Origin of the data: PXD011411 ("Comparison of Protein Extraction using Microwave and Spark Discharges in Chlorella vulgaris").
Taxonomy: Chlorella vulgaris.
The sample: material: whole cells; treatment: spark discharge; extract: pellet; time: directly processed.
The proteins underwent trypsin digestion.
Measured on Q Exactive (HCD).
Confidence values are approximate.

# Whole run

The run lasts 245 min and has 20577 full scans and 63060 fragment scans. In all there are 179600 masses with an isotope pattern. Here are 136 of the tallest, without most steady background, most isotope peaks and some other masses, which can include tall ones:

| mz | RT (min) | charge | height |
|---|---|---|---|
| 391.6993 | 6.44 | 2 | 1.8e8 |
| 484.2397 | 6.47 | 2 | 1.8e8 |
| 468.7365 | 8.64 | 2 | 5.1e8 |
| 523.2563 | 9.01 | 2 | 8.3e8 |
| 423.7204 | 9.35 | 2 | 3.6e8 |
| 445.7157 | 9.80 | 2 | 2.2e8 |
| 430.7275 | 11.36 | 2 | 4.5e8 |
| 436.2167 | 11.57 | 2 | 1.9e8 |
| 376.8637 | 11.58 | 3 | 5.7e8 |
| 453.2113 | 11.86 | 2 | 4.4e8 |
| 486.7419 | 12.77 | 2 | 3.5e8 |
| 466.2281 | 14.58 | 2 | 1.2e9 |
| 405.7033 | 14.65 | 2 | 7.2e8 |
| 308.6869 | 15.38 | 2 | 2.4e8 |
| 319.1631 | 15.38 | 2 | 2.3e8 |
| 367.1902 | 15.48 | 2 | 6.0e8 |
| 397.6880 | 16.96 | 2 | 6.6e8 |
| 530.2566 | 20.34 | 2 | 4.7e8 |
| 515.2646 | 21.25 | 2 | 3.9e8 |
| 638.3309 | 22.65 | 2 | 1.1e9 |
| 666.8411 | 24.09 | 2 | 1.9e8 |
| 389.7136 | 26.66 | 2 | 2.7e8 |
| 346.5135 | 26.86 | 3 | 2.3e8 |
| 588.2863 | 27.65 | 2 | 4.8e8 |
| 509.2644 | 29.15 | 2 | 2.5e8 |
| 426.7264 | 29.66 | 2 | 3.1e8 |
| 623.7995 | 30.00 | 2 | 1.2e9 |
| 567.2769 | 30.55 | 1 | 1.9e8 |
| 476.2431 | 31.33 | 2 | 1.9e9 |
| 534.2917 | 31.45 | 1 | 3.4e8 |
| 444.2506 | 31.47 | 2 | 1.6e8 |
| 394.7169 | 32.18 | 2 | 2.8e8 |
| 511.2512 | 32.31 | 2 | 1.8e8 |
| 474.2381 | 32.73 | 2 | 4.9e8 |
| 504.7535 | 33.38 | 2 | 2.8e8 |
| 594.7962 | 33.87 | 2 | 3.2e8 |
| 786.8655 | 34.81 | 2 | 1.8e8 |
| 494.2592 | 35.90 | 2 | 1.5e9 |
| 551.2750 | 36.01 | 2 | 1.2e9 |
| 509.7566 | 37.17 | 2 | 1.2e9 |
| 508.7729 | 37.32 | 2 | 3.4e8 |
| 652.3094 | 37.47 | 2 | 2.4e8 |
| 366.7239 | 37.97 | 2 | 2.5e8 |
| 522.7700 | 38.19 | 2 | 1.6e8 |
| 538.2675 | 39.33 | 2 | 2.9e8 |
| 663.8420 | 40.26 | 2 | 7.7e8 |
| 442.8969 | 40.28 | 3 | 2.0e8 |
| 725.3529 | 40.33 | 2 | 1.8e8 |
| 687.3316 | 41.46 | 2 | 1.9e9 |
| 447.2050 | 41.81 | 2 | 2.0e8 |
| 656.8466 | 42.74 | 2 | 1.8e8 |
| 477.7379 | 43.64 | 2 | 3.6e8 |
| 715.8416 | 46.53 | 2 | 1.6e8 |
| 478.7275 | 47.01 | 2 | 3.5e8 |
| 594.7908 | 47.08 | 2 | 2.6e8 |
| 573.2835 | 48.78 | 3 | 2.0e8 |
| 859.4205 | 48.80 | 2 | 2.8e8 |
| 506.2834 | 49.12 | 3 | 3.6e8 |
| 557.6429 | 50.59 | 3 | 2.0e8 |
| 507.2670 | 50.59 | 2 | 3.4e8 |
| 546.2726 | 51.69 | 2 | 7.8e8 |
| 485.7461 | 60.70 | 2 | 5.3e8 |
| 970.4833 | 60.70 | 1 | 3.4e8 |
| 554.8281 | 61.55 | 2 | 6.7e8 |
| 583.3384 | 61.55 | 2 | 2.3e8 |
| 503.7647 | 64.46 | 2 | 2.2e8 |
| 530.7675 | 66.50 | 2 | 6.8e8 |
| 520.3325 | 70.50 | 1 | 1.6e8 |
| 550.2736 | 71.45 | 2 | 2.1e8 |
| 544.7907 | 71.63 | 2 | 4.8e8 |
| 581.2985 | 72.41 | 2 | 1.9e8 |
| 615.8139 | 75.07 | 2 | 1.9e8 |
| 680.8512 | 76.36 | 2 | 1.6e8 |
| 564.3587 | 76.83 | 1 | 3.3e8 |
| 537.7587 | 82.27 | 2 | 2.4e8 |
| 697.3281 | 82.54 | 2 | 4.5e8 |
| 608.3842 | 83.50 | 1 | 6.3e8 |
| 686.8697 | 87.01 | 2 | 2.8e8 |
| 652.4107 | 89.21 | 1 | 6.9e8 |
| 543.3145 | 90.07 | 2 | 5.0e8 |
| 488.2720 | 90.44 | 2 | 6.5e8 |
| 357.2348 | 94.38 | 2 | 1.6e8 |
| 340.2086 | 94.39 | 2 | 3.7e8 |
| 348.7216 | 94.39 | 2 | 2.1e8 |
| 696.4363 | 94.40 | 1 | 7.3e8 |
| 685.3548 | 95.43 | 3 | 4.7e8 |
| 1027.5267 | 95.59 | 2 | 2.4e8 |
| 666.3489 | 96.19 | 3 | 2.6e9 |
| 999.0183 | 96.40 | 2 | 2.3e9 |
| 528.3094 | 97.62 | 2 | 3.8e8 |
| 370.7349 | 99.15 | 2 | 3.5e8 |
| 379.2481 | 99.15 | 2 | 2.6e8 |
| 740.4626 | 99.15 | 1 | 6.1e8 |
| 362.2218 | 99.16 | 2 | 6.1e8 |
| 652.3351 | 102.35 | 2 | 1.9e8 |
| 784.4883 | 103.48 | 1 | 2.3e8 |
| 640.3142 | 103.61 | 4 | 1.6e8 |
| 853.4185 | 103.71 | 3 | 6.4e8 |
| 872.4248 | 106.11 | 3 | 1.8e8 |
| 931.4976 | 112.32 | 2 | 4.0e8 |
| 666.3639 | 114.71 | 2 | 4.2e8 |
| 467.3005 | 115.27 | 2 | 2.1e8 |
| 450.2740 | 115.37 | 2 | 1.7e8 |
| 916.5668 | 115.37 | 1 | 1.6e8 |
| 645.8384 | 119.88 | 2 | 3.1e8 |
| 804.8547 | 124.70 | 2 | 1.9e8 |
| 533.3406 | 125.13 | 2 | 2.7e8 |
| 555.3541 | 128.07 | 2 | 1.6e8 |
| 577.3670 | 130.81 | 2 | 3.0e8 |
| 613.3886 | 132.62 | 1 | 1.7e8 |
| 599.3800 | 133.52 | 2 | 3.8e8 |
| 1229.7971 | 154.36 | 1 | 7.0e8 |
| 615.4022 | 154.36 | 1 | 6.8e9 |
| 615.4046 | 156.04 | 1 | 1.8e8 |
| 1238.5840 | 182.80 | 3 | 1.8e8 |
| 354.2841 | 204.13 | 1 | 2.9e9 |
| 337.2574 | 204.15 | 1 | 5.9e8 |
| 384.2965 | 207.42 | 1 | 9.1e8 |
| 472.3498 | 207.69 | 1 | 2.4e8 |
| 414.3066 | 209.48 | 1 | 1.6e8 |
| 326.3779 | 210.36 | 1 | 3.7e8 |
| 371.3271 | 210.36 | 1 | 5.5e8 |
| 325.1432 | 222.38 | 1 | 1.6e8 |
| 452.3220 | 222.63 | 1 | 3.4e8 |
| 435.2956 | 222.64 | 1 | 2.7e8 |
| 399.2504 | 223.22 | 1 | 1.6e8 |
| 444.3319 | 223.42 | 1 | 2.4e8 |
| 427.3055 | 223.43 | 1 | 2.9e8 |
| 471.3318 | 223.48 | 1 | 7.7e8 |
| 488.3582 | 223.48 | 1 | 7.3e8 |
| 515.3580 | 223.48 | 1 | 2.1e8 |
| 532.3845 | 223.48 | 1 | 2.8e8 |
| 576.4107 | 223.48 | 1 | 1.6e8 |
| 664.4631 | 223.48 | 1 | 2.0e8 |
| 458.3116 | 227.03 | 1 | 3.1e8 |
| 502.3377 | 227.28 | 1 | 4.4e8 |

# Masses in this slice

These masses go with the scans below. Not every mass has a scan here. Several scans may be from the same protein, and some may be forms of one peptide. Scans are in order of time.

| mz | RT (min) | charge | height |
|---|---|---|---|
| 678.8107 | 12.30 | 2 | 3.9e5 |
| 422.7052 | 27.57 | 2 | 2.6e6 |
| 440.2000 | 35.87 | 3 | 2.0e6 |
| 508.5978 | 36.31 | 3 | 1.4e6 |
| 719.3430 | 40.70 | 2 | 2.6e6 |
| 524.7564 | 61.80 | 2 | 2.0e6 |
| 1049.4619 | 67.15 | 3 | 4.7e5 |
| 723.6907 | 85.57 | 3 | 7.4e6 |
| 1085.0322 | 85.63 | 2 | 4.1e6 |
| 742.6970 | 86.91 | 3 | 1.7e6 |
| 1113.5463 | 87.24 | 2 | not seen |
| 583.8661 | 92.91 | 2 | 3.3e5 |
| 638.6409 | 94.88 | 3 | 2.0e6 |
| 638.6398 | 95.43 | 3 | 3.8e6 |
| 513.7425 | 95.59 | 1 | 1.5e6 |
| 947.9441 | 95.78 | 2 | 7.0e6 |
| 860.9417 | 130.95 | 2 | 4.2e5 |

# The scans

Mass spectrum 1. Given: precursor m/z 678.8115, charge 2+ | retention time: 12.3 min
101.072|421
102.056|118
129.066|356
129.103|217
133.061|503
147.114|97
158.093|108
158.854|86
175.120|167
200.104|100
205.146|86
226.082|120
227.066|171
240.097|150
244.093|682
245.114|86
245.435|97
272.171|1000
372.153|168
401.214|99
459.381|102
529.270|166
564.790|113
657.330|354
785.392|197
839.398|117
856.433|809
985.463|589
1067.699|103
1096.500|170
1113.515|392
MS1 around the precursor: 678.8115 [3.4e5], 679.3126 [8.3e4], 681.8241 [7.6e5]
Likeliest peptide: DQQEAQQQEPR
Match confidence: 0.99
Assignments:
immonium Q	101.072
immonium E	102.056
y1-NH3	158.093
y1	175.120
internal AQ	200.104
b2-H2O	226.082
b2-NH3	227.066
b2	244.093
y2	272.171
b3	372.153
y3	401.214
y4	529.270
y5	657.330
y6	785.392
y7-NH3	839.398
y7	856.433
y8	985.463
y9-NH3	1096.500
y9	1113.515

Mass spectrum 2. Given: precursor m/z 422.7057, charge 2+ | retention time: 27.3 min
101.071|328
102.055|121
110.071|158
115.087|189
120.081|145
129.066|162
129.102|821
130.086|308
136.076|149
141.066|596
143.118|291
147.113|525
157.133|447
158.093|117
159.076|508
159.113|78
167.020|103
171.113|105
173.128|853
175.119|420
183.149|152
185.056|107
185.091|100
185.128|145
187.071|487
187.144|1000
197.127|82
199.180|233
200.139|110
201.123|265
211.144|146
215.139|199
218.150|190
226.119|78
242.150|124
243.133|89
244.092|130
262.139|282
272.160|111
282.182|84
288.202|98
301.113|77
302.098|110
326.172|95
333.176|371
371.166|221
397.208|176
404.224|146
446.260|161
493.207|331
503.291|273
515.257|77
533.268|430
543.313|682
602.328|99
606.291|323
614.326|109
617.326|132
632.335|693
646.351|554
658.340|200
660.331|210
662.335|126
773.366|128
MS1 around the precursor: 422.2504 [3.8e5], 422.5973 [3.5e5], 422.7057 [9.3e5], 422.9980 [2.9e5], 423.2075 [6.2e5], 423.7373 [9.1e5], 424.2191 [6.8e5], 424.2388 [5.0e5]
Likeliest peptide: ADDPLADK
Match confidence: 0.99
Assignments:
y1-H2O	129.102
y1-NH3	130.086
y1	147.113
a2	159.076
b2	187.071
y2	262.139
y5 2+	272.160
internal PLA	282.182
b3	302.098
internal DPL	326.172
y3	333.176
internal DPLA	397.208
y4	446.260
y5	543.313
y6	658.340
y7	773.366

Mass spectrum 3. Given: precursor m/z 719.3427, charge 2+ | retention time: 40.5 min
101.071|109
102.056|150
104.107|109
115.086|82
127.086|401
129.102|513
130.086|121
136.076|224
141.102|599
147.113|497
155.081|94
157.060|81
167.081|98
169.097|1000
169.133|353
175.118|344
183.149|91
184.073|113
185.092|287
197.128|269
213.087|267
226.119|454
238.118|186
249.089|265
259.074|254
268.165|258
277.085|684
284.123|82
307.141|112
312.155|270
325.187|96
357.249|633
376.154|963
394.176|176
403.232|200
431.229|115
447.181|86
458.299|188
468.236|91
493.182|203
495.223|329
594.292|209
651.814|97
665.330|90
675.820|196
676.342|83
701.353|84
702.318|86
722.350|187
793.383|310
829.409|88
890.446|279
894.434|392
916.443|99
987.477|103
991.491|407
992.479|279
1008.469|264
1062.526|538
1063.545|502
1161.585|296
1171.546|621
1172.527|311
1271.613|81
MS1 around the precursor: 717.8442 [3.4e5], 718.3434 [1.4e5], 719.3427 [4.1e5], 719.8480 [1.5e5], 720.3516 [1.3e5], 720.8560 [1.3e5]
Likeliest peptide: M[+15.9949]EVATDETSTPIK
Match confidence: 0.99
Assignments:
immonium E	102.056
y1-H2O	129.102
y1-NH3	130.086
y1	147.113
b2-CH4SO	213.087
a2	249.089
b2-H2O	259.074
b2	277.085
b3-CH4SO	312.155
y3	357.249
b3	376.154
y4	458.299
y8	890.446
y9	991.491
y10	1062.526
y11	1161.585
Looks chimeric with: APVYNTAGAVTSC[+57.0215]K, 2+, precursor 719.85. Ions: b2 169.097, b3 268.165, y2 307.141, y3 394.176, b4 431.229, y4 495.223, y5 594.292, y6 665.330, y7 722.350, y8 793.383, y9 894.434, y11 1171.546

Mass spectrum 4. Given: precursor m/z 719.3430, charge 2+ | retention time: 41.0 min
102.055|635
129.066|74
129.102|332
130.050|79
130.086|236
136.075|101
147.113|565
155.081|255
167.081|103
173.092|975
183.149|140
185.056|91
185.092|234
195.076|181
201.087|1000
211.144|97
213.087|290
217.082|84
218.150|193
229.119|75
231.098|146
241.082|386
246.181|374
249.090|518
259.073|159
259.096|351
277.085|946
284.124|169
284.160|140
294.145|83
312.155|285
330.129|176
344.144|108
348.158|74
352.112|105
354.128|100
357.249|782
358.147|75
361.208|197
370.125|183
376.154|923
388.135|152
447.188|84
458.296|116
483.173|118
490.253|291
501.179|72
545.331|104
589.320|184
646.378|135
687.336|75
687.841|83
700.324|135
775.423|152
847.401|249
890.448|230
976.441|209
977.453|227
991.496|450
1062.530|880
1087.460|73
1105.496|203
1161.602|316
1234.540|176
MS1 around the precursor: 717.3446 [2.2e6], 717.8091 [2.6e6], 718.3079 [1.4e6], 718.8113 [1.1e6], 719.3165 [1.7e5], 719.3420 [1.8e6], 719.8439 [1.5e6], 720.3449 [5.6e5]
Same precursor as scan 3. Recurring here: scan 3's b3, y1, y3, y4, y8, y9, y10 and y11.
Likeliest peptide: M[+15.9949]EVATDETSTPIK
Match confidence: 0.99
Assignments:
immonium E	102.055
y1-H2O	129.102
y1-NH3	130.086
y1	147.113
internal AT-H2O	155.081
internal AT	173.092
internal PI-CO	183.149
internal PI	211.144
b2-CH4SO	213.087
internal TD	217.082
internal EV	229.119
internal ET	231.098
a2	249.090
b2-H2O	259.073
b2	277.085
b3-CH4SO	312.155
a3	348.158
y3	357.249
b3-H2O	358.147
b3	376.154
b4	447.188
y4	458.296
y5	545.331
y6	646.378
y7	775.423
y8	890.448
y9	991.496
y10	1062.530
y11	1161.602

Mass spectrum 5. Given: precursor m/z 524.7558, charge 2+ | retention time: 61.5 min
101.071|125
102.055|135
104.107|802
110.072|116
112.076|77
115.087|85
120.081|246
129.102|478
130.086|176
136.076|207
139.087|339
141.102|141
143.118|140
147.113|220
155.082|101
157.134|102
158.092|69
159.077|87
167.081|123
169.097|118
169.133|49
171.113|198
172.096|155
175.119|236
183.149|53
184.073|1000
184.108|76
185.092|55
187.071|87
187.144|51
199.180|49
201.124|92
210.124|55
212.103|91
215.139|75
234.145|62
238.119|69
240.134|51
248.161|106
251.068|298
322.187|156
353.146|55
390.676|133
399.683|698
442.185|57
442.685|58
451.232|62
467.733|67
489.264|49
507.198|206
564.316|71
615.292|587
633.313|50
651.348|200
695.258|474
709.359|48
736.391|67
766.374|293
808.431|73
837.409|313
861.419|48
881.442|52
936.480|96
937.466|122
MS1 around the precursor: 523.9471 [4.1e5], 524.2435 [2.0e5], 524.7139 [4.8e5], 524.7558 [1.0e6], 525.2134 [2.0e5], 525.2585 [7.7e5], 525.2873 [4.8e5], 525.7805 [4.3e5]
Likeliest peptide: [+57.0215]-GPADSLEFR
Match confidence: 0.85
Assignments:
immonium E	102.055
immonium F	120.081
y1-NH3	158.092
y1	175.119
a2	184.108
b2	212.103
y2	322.187
y3	451.232
y8 2+	467.733
y4	564.316
y5	651.348
y6	766.374
y7	837.409

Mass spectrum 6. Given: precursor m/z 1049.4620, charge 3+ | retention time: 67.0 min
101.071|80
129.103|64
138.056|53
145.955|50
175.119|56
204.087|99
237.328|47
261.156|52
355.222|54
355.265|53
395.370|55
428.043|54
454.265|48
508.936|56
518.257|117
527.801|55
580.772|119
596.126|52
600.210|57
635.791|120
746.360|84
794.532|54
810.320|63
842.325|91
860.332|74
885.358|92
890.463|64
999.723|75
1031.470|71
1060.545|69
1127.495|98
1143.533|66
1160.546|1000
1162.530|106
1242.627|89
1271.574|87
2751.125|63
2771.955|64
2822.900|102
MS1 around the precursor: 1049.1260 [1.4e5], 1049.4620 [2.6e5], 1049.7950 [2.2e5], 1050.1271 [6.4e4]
Likeliest peptide: AAGDSNESQPAAGDESEAGLQPSTEEVQEGGK at M+1
Match confidence: 0.60
Assignments:
immonium Q	101.071
y1-H2O	129.103
y3	261.156
y5	518.257
y11 2+	580.772
y12-H2O 2+	635.791
y7	746.360
b9-H2O	842.325
b9	860.332
y23 2+	1143.533
y11	1160.546
y12-NH3	1271.574

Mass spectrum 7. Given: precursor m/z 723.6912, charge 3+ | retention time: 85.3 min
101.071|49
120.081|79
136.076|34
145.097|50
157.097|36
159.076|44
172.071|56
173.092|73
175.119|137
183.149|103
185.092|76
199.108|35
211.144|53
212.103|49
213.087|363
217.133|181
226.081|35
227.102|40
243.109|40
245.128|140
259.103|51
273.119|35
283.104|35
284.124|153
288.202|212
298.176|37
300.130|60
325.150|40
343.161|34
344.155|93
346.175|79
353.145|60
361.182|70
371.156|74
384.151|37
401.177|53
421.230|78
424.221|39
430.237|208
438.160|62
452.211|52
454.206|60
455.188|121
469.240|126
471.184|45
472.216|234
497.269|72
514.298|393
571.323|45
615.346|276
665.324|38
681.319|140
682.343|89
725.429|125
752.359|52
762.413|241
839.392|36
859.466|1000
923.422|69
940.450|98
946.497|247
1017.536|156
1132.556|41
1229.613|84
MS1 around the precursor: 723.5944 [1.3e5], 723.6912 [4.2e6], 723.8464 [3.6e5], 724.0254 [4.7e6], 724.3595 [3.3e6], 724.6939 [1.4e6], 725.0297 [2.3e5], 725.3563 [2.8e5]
Likeliest peptide: ATGNQPISGNPDASPFTPELR
Match confidence: 0.99
Assignments:
immonium Q	101.071
immonium F	120.081
a2	145.097
internal SP-CO	157.097
internal TG	159.076
internal GN	172.071
b2	173.092
y1	175.119
internal PI-CO	183.149
internal SP	185.092
internal TP	199.108
internal PI	211.144
b3-H2O	212.103
internal PD	213.087
internal PF-CO	217.133
internal PE	227.102
internal NQ	243.109
internal PF	245.128
internal SGN	259.103
internal TGN	273.119
internal PDA	284.124
y2	288.202
internal PIS	298.176
internal GNQ	300.130
b4	344.155
internal PFT	346.175
internal PDAS	371.156
internal GNPD	384.151
internal TGNQ	401.177
y7-H2O 2+	421.230
y7 2+	430.237
b5-H2O	454.206
b5-NH3	455.188
internal PISGN	469.240
b5	472.216
y4-NH3	497.269
y4	514.298
y5	615.346
b7-NH3	665.324
b8-NH3	752.359
y6	762.413
y7	859.466
b10-NH3	923.422
b10	940.450
y8	946.497
y9	1017.536
y10	1132.556
y11	1229.613

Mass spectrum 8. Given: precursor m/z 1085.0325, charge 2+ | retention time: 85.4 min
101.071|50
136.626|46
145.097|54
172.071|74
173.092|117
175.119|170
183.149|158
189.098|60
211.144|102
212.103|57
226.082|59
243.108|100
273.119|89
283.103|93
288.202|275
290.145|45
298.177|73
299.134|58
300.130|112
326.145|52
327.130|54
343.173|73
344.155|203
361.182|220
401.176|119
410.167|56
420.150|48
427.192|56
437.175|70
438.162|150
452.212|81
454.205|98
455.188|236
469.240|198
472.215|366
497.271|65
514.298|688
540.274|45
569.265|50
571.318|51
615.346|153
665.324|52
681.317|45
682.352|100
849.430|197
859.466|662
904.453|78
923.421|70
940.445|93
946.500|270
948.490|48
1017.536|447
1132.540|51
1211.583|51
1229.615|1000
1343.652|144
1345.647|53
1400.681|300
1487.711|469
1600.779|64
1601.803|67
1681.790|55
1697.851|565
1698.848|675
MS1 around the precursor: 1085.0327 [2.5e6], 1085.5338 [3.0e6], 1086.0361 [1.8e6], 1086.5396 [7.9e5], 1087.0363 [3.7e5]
The same neutral mass as scan 7, in a different charge state and at about the same time. The peaks in common include scan 7's y1, y2, y4, y5, y7, y8, y9 and y11.
Likeliest peptide: ATGNQPISGNPDASPFTPELR
Match confidence: 0.99
Assignments:
immonium Q	101.071
a2	145.097
internal GN	172.071
b2	173.092
y1	175.119
internal PI-CO	183.149
internal PI	211.144
b3-H2O	212.103
internal NQ	243.108
internal TGN	273.119
y2	288.202
internal PIS	298.177
internal GNQ	300.130
b4-H2O	326.145
b4-NH3	327.130
b4	344.155
internal TGNQ	401.176
b5-H2O	454.205
b5-NH3	455.188
internal PISGN	469.240
b5	472.215
y4-NH3	497.271
y4	514.298
b6	569.265
y5	615.346
b7-NH3	665.324
b7	682.352
y16 2+	849.430
y7	859.466
y17-H2O 2+	904.453
b10-NH3	923.421
b10	940.445
y8	946.500
y9	1017.536
y11	1229.615
y12	1343.652
y13	1400.681
y14	1487.711
y16	1697.851
y16 isotope	1698.848

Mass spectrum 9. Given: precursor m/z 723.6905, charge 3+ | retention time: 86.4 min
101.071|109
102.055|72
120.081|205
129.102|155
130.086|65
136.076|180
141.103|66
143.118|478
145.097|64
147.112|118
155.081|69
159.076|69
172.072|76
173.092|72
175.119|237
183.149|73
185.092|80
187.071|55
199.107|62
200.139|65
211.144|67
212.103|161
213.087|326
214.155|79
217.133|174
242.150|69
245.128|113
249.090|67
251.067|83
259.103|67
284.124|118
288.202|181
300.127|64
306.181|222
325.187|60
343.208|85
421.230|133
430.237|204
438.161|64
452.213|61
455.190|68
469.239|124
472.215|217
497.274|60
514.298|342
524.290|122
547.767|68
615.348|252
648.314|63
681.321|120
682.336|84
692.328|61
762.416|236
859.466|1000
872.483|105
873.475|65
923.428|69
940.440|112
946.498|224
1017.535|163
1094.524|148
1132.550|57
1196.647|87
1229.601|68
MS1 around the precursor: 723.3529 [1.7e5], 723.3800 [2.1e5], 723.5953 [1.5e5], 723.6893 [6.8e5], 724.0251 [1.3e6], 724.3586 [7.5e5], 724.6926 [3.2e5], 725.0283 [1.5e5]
Same neutral mass as scan 8, at another charge. Recurring here: that scan's b10, y1, y2, y4, y5, y7, y8 and y9.
Likeliest peptide: ATGNQPISGNPDASPFTPELR
Match confidence: 0.99
Assignments:
immonium Q	101.071
immonium E	102.055
immonium F	120.081
a2	145.097
b2-H2O	155.081
internal TG	159.076
internal GN	172.072
b2	173.092
y1	175.119
internal PI-CO	183.149
internal SP	185.092
internal DA	187.071
internal TP	199.107
internal PI	211.144
b3-H2O	212.103
internal PD	213.087
internal PF-CO	217.133
internal PF	245.128
internal SGN	259.103
internal PDA	284.124
y2	288.202
y7-H2O 2+	421.230
y7 2+	430.237
b5-NH3	455.190
internal PISGN	469.239
b5	472.215
y4-NH3	497.274
y4	514.298
y5	615.348
y13-NH3 2+	692.328
y6	762.416
y7	859.466
b10-NH3	923.428
b10	940.440
y8	946.498
y9	1017.535

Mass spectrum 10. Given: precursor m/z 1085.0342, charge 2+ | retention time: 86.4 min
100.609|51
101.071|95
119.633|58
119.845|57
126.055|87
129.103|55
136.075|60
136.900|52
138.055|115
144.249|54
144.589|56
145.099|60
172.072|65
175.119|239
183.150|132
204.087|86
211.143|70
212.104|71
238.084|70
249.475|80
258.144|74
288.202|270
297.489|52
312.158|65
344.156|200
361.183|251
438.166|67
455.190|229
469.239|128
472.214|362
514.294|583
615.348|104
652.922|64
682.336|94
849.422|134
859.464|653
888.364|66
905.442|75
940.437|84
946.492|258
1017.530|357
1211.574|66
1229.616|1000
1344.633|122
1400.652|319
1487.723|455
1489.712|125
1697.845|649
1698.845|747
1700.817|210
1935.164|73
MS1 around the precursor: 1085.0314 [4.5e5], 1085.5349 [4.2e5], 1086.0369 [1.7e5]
The same neutral mass as scan 7, at another charge. The peaks in common include that scan's y1, y2, y4, y5, y7, y8, y9 and y11.
Likeliest peptide: ATGNQPISGNPDASPFTPELR
Match confidence: 0.99
Assignments:
immonium Q	101.071
a2	145.099
internal GN	172.072
y1	175.119
internal PI-CO	183.150
internal PI	211.143
b3-H2O	212.104
internal ISG	258.144
y2	288.202
b4	344.156
b5-NH3	455.190
internal PISGN	469.239
b5	472.214
y4	514.294
y5	615.348
y16 2+	849.422
y7	859.464
b10	940.437
y8	946.492
y9	1017.530
y11	1229.616
y14	1487.723
y16	1697.845
y16 isotope	1698.845

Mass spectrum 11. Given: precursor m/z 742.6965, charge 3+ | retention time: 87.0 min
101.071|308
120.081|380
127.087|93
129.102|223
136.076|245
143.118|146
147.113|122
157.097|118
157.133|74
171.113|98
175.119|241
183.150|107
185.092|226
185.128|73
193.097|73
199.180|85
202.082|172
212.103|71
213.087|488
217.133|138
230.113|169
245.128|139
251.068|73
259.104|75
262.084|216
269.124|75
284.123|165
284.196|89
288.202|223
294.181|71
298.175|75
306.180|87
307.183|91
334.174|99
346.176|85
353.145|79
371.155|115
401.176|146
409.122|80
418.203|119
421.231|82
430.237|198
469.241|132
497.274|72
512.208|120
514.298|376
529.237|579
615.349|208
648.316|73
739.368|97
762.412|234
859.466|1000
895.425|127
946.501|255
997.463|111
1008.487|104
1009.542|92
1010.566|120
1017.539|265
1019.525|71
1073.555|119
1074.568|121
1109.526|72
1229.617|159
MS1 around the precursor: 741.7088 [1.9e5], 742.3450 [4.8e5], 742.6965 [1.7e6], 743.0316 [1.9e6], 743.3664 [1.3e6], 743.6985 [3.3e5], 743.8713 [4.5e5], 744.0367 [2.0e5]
Compared with scan 10, the neutral mass is about 57.01 Da heavier. Recurring here: that scan's y1, y2, y4, y5, y7, y8, y9 and y11. Moved by the same mass: scan 10's b4 to 401.176, b5 to 529.237, b10 to 997.463.
Likeliest peptide: [+57.0215]-ATGNQPISGNPDASPFTPELR
Match confidence: 0.75
Assignments:
a1	101.071
immonium F	120.081
internal SP-CO	157.097
y1	175.119
internal SP	185.092
b2-H2O	212.103
internal PD	213.087
internal PF-CO	217.133
b2	230.113
internal PF	245.128
internal SGN	259.104
b3-H2O	269.124
internal PDA	284.123
y2	288.202
internal PIS	298.175
internal PFT	346.176
internal PDAS	371.155
b4	401.176
y7-H2O 2+	421.231
y7 2+	430.237
internal PISGN	469.241
y4-NH3	497.274
b5-NH3	512.208
y4	514.298
b5	529.237
y5	615.349
b7	739.368
y6	762.412
y7	859.466
y8	946.501
b10	997.463
y9	1017.539
y11	1229.617

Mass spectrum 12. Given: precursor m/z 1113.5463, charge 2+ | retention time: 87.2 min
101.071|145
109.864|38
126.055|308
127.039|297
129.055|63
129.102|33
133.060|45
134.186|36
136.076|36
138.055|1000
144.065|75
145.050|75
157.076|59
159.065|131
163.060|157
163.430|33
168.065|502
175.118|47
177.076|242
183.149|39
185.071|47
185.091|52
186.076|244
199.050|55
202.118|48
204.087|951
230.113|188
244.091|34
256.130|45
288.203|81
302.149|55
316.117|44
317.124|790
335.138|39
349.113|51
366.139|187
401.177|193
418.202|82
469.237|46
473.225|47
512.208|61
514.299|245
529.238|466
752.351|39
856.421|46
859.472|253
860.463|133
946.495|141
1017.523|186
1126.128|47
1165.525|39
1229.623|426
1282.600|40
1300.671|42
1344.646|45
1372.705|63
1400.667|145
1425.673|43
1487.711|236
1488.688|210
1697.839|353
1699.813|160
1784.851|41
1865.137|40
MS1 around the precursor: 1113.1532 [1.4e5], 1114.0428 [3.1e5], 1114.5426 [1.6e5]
Compared with scan 10, the neutral mass is about 57.02 Da heavier. Shared peaks include scan 10's y2, y4, y7, y8, y9, y11, y14 and y16. Moved by the same mass: that scan's b4 to 401.177, b5 to 529.238.
Likeliest peptide: [+57.0215]-ATGNQPISGNPDASPFTPELR
Match confidence: 0.70
Assignments:
a1	101.071
y1	175.118
a2	202.118
b2	230.113
internal ASP	256.130
y2	288.203
b4	401.177
internal PISGN	469.237
b5-NH3	512.208
y4	514.299
b5	529.238
y7	859.472
y8	946.495
y9	1017.523
y11	1229.623
y13	1400.667
y14	1487.711
y16	1697.839

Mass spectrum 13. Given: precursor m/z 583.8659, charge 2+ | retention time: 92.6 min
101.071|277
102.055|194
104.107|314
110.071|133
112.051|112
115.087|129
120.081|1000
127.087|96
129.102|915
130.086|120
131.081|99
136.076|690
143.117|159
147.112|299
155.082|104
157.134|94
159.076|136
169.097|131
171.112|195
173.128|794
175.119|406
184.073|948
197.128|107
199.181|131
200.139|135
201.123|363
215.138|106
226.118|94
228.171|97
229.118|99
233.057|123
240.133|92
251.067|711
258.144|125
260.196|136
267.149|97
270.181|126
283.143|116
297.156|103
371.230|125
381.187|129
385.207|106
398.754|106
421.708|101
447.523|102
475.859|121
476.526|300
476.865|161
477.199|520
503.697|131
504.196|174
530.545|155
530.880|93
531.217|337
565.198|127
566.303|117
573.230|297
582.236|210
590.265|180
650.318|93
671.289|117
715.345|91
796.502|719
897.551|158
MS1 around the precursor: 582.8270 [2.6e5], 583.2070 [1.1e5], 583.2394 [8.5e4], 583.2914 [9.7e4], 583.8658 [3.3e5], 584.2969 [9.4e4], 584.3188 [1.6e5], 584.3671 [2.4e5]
Likeliest peptide: LGVTPAQVLLR
Match confidence: 0.90
Assignments:
immonium Q	101.071
a2	143.117
b2	171.112
y1	175.119
b3	270.181
b4	371.230
y7 2+	398.754
y7	796.502
y8	897.551

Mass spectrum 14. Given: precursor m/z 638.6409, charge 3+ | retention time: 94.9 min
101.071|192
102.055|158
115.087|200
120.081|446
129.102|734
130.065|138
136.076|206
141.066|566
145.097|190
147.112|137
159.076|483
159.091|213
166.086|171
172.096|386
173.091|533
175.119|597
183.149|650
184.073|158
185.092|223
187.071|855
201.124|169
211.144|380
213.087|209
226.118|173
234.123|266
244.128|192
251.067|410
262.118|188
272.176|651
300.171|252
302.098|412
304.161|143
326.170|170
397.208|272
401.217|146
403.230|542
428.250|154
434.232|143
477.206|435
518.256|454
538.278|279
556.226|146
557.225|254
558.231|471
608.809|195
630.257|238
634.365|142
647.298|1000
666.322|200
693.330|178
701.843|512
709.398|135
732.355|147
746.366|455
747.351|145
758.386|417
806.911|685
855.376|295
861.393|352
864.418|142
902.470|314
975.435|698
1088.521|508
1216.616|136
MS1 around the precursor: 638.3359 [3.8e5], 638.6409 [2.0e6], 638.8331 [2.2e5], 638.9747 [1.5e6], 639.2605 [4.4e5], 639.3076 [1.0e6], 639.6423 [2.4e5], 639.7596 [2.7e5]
Relative to scan 2, this peptide measures about 1069.50 Da heavier. The peaks in common include scan 2's b2 and b3. Moved by the same mass, divided by the ion's charge: that scan's y1 to 1216.616 (y10 here), y5 2+ to 806.911 (y14 2+ here).
Likeliest peptide: ADDPLADKLNDVEDVER
Match confidence: 0.99
Assignments:
immonium E	102.055
a2	159.076
y1	175.119
internal PL-CO	183.149
internal DP-CO	185.092
b2	187.071
internal PL	211.144
internal DP	213.087
internal DK	244.128
b3	302.098
y2	304.161
internal DPL	326.170
internal DPLA	397.208
y3	403.230
internal LADK	428.250
y4	518.256
y14 3+	538.278
y10 2+	608.809
y5	647.298
y11 2+	666.322
y12-NH3 2+	693.330
y12 2+	701.843
y6	746.366
y13 2+	758.386
y14 2+	806.911
y7	861.393
y15 2+	864.418
y8	975.435
y9	1088.521
y10	1216.616

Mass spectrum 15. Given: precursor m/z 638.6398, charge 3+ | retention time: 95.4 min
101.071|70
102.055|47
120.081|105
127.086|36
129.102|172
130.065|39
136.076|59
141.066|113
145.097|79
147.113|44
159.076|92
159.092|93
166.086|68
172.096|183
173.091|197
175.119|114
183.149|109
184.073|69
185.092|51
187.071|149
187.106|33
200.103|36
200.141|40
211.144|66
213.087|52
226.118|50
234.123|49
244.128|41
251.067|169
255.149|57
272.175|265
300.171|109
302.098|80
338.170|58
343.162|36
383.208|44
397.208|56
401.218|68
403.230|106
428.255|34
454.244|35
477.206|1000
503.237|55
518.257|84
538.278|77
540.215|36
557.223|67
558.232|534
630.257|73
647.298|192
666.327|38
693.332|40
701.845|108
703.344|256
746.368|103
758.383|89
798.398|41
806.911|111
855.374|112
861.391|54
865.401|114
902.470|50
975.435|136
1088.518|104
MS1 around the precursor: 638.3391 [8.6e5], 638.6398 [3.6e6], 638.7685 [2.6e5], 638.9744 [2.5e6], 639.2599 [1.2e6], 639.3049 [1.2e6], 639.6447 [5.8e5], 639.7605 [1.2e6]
Same precursor as scan 14. The peaks in common include scan 14's y7, y8, y9, y11 2+, y12 2+, y13 2+, y14 2+ and y14 3+.
Likeliest peptide: ADDPLADKLNDVEDVER
Match confidence: 0.99
Assignments:
immonium E	102.055
a2	159.076
y1	175.119
b2	187.071
b3	302.098
internal LND	343.162
internal DPLA	397.208
y3	403.230
y4	518.257
y14 3+	538.278
y5	647.298
y11 2+	666.327
y12-NH3 2+	693.332
y12 2+	701.845
y6	746.368
y13 2+	758.383
y14-NH3 2+	798.398
y14 2+	806.911
y7	861.391
y8	975.435
y9	1088.518

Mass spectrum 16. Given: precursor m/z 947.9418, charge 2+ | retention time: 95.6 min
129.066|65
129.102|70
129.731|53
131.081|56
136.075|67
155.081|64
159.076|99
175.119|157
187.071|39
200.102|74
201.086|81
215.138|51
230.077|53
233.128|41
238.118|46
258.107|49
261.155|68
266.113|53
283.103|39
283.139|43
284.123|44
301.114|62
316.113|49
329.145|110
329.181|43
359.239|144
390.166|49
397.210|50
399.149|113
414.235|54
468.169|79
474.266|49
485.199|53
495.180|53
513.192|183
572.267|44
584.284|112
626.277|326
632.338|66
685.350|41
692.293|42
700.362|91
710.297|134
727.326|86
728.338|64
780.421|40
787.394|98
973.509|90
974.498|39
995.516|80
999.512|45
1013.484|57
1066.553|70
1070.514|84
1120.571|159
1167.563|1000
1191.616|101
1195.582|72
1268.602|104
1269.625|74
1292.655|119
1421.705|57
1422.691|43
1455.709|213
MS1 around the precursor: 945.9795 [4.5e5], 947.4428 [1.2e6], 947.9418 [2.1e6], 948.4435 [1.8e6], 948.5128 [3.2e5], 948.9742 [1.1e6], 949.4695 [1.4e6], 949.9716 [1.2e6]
Likeliest peptide: SAEDAETAFNNLSLQER
Match confidence: 0.99
Assignments:
a2	131.081
b2	159.076
y1	175.119
y5	632.338
y8	973.509
y9	1120.571
y10	1191.616
y11	1292.655
y12	1421.705

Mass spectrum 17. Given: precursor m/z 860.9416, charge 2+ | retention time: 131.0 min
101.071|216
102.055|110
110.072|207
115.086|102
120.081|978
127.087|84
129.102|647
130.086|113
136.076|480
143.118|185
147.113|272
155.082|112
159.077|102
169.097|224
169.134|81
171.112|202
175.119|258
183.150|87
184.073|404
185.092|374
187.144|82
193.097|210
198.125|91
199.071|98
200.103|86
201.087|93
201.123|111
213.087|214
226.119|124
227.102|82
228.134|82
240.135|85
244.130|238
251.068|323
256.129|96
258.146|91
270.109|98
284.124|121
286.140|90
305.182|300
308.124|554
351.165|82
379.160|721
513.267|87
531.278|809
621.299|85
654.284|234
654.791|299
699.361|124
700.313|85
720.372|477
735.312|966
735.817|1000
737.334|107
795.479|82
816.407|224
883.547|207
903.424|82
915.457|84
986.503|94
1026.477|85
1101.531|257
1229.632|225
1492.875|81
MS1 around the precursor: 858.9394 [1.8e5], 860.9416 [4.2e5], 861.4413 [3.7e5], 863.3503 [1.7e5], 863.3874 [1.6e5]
Likeliest peptide: none found

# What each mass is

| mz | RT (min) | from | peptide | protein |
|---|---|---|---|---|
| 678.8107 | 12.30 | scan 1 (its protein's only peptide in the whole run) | DQQEAQQQEPR | Cx9C motif-containing protein 4, mitochondrial (A0A9D4Z0V1) (rests on one peptide) |
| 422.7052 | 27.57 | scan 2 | ADDPLADK | inorganic diphosphatase (A0A9D4TVP2) |
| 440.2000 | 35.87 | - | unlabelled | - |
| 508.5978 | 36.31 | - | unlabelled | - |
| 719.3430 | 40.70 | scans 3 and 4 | M[+15.9949]EVATDETSTPIK | inorganic diphosphatase (A0A9D4TVP2) |
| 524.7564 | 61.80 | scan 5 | [+57.0215]-GPADSLEFR | inorganic diphosphatase (A0A9D4TVP2) |
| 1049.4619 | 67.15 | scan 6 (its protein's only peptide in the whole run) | AAGDSNESQPAAGDESEAGLQPSTEEVQEGGK at M+1 (uncertain) | Cx9C motif-containing protein 4, mitochondrial (A0A9D4Z0V1), if the peptide is right (rests on one peptide) |
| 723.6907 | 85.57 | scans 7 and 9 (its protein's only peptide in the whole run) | ATGNQPISGNPDASPFTPELR | Uncharacterized protein (A0A9D4YZE3) (rests on one peptide) |
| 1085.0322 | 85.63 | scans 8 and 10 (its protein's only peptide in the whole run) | ATGNQPISGNPDASPFTPELR | Uncharacterized protein (A0A9D4YZE3) (rests on one peptide) |
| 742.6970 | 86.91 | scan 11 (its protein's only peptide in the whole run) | [+57.0215]-ATGNQPISGNPDASPFTPELR (uncertain) | Uncharacterized protein (A0A9D4YZE3), if the peptide is right (rests on one peptide) |
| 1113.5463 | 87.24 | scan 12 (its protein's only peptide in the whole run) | [+57.0215]-ATGNQPISGNPDASPFTPELR (uncertain) | Uncharacterized protein (A0A9D4YZE3), if the peptide is right (rests on one peptide) |
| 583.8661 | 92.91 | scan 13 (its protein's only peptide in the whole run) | LGVTPAQVLLR | NADP-dependent oxidoreductase domain-containing protein (A0A9D4YZ24) (rests on one peptide) |
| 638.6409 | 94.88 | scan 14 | ADDPLADKLNDVEDVER | inorganic diphosphatase (A0A9D4TVP2) |
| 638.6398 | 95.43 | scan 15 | ADDPLADKLNDVEDVER | inorganic diphosphatase (A0A9D4TVP2) |
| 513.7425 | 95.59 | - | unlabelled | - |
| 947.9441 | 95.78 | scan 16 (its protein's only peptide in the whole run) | SAEDAETAFNNLSLQER | Uncharacterized protein (A0A9D4TKD0) (rests on one peptide) |
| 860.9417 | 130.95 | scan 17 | unlabelled | - |

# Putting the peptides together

- Scans 2, 3, 4, 5, 14 and 15: 4 peptides of inorganic diphosphatase (D9Q98_002964, A0A9D4TVP2). These scans cover residues 55-63, 104-116 and 202-218 of its 285 residues.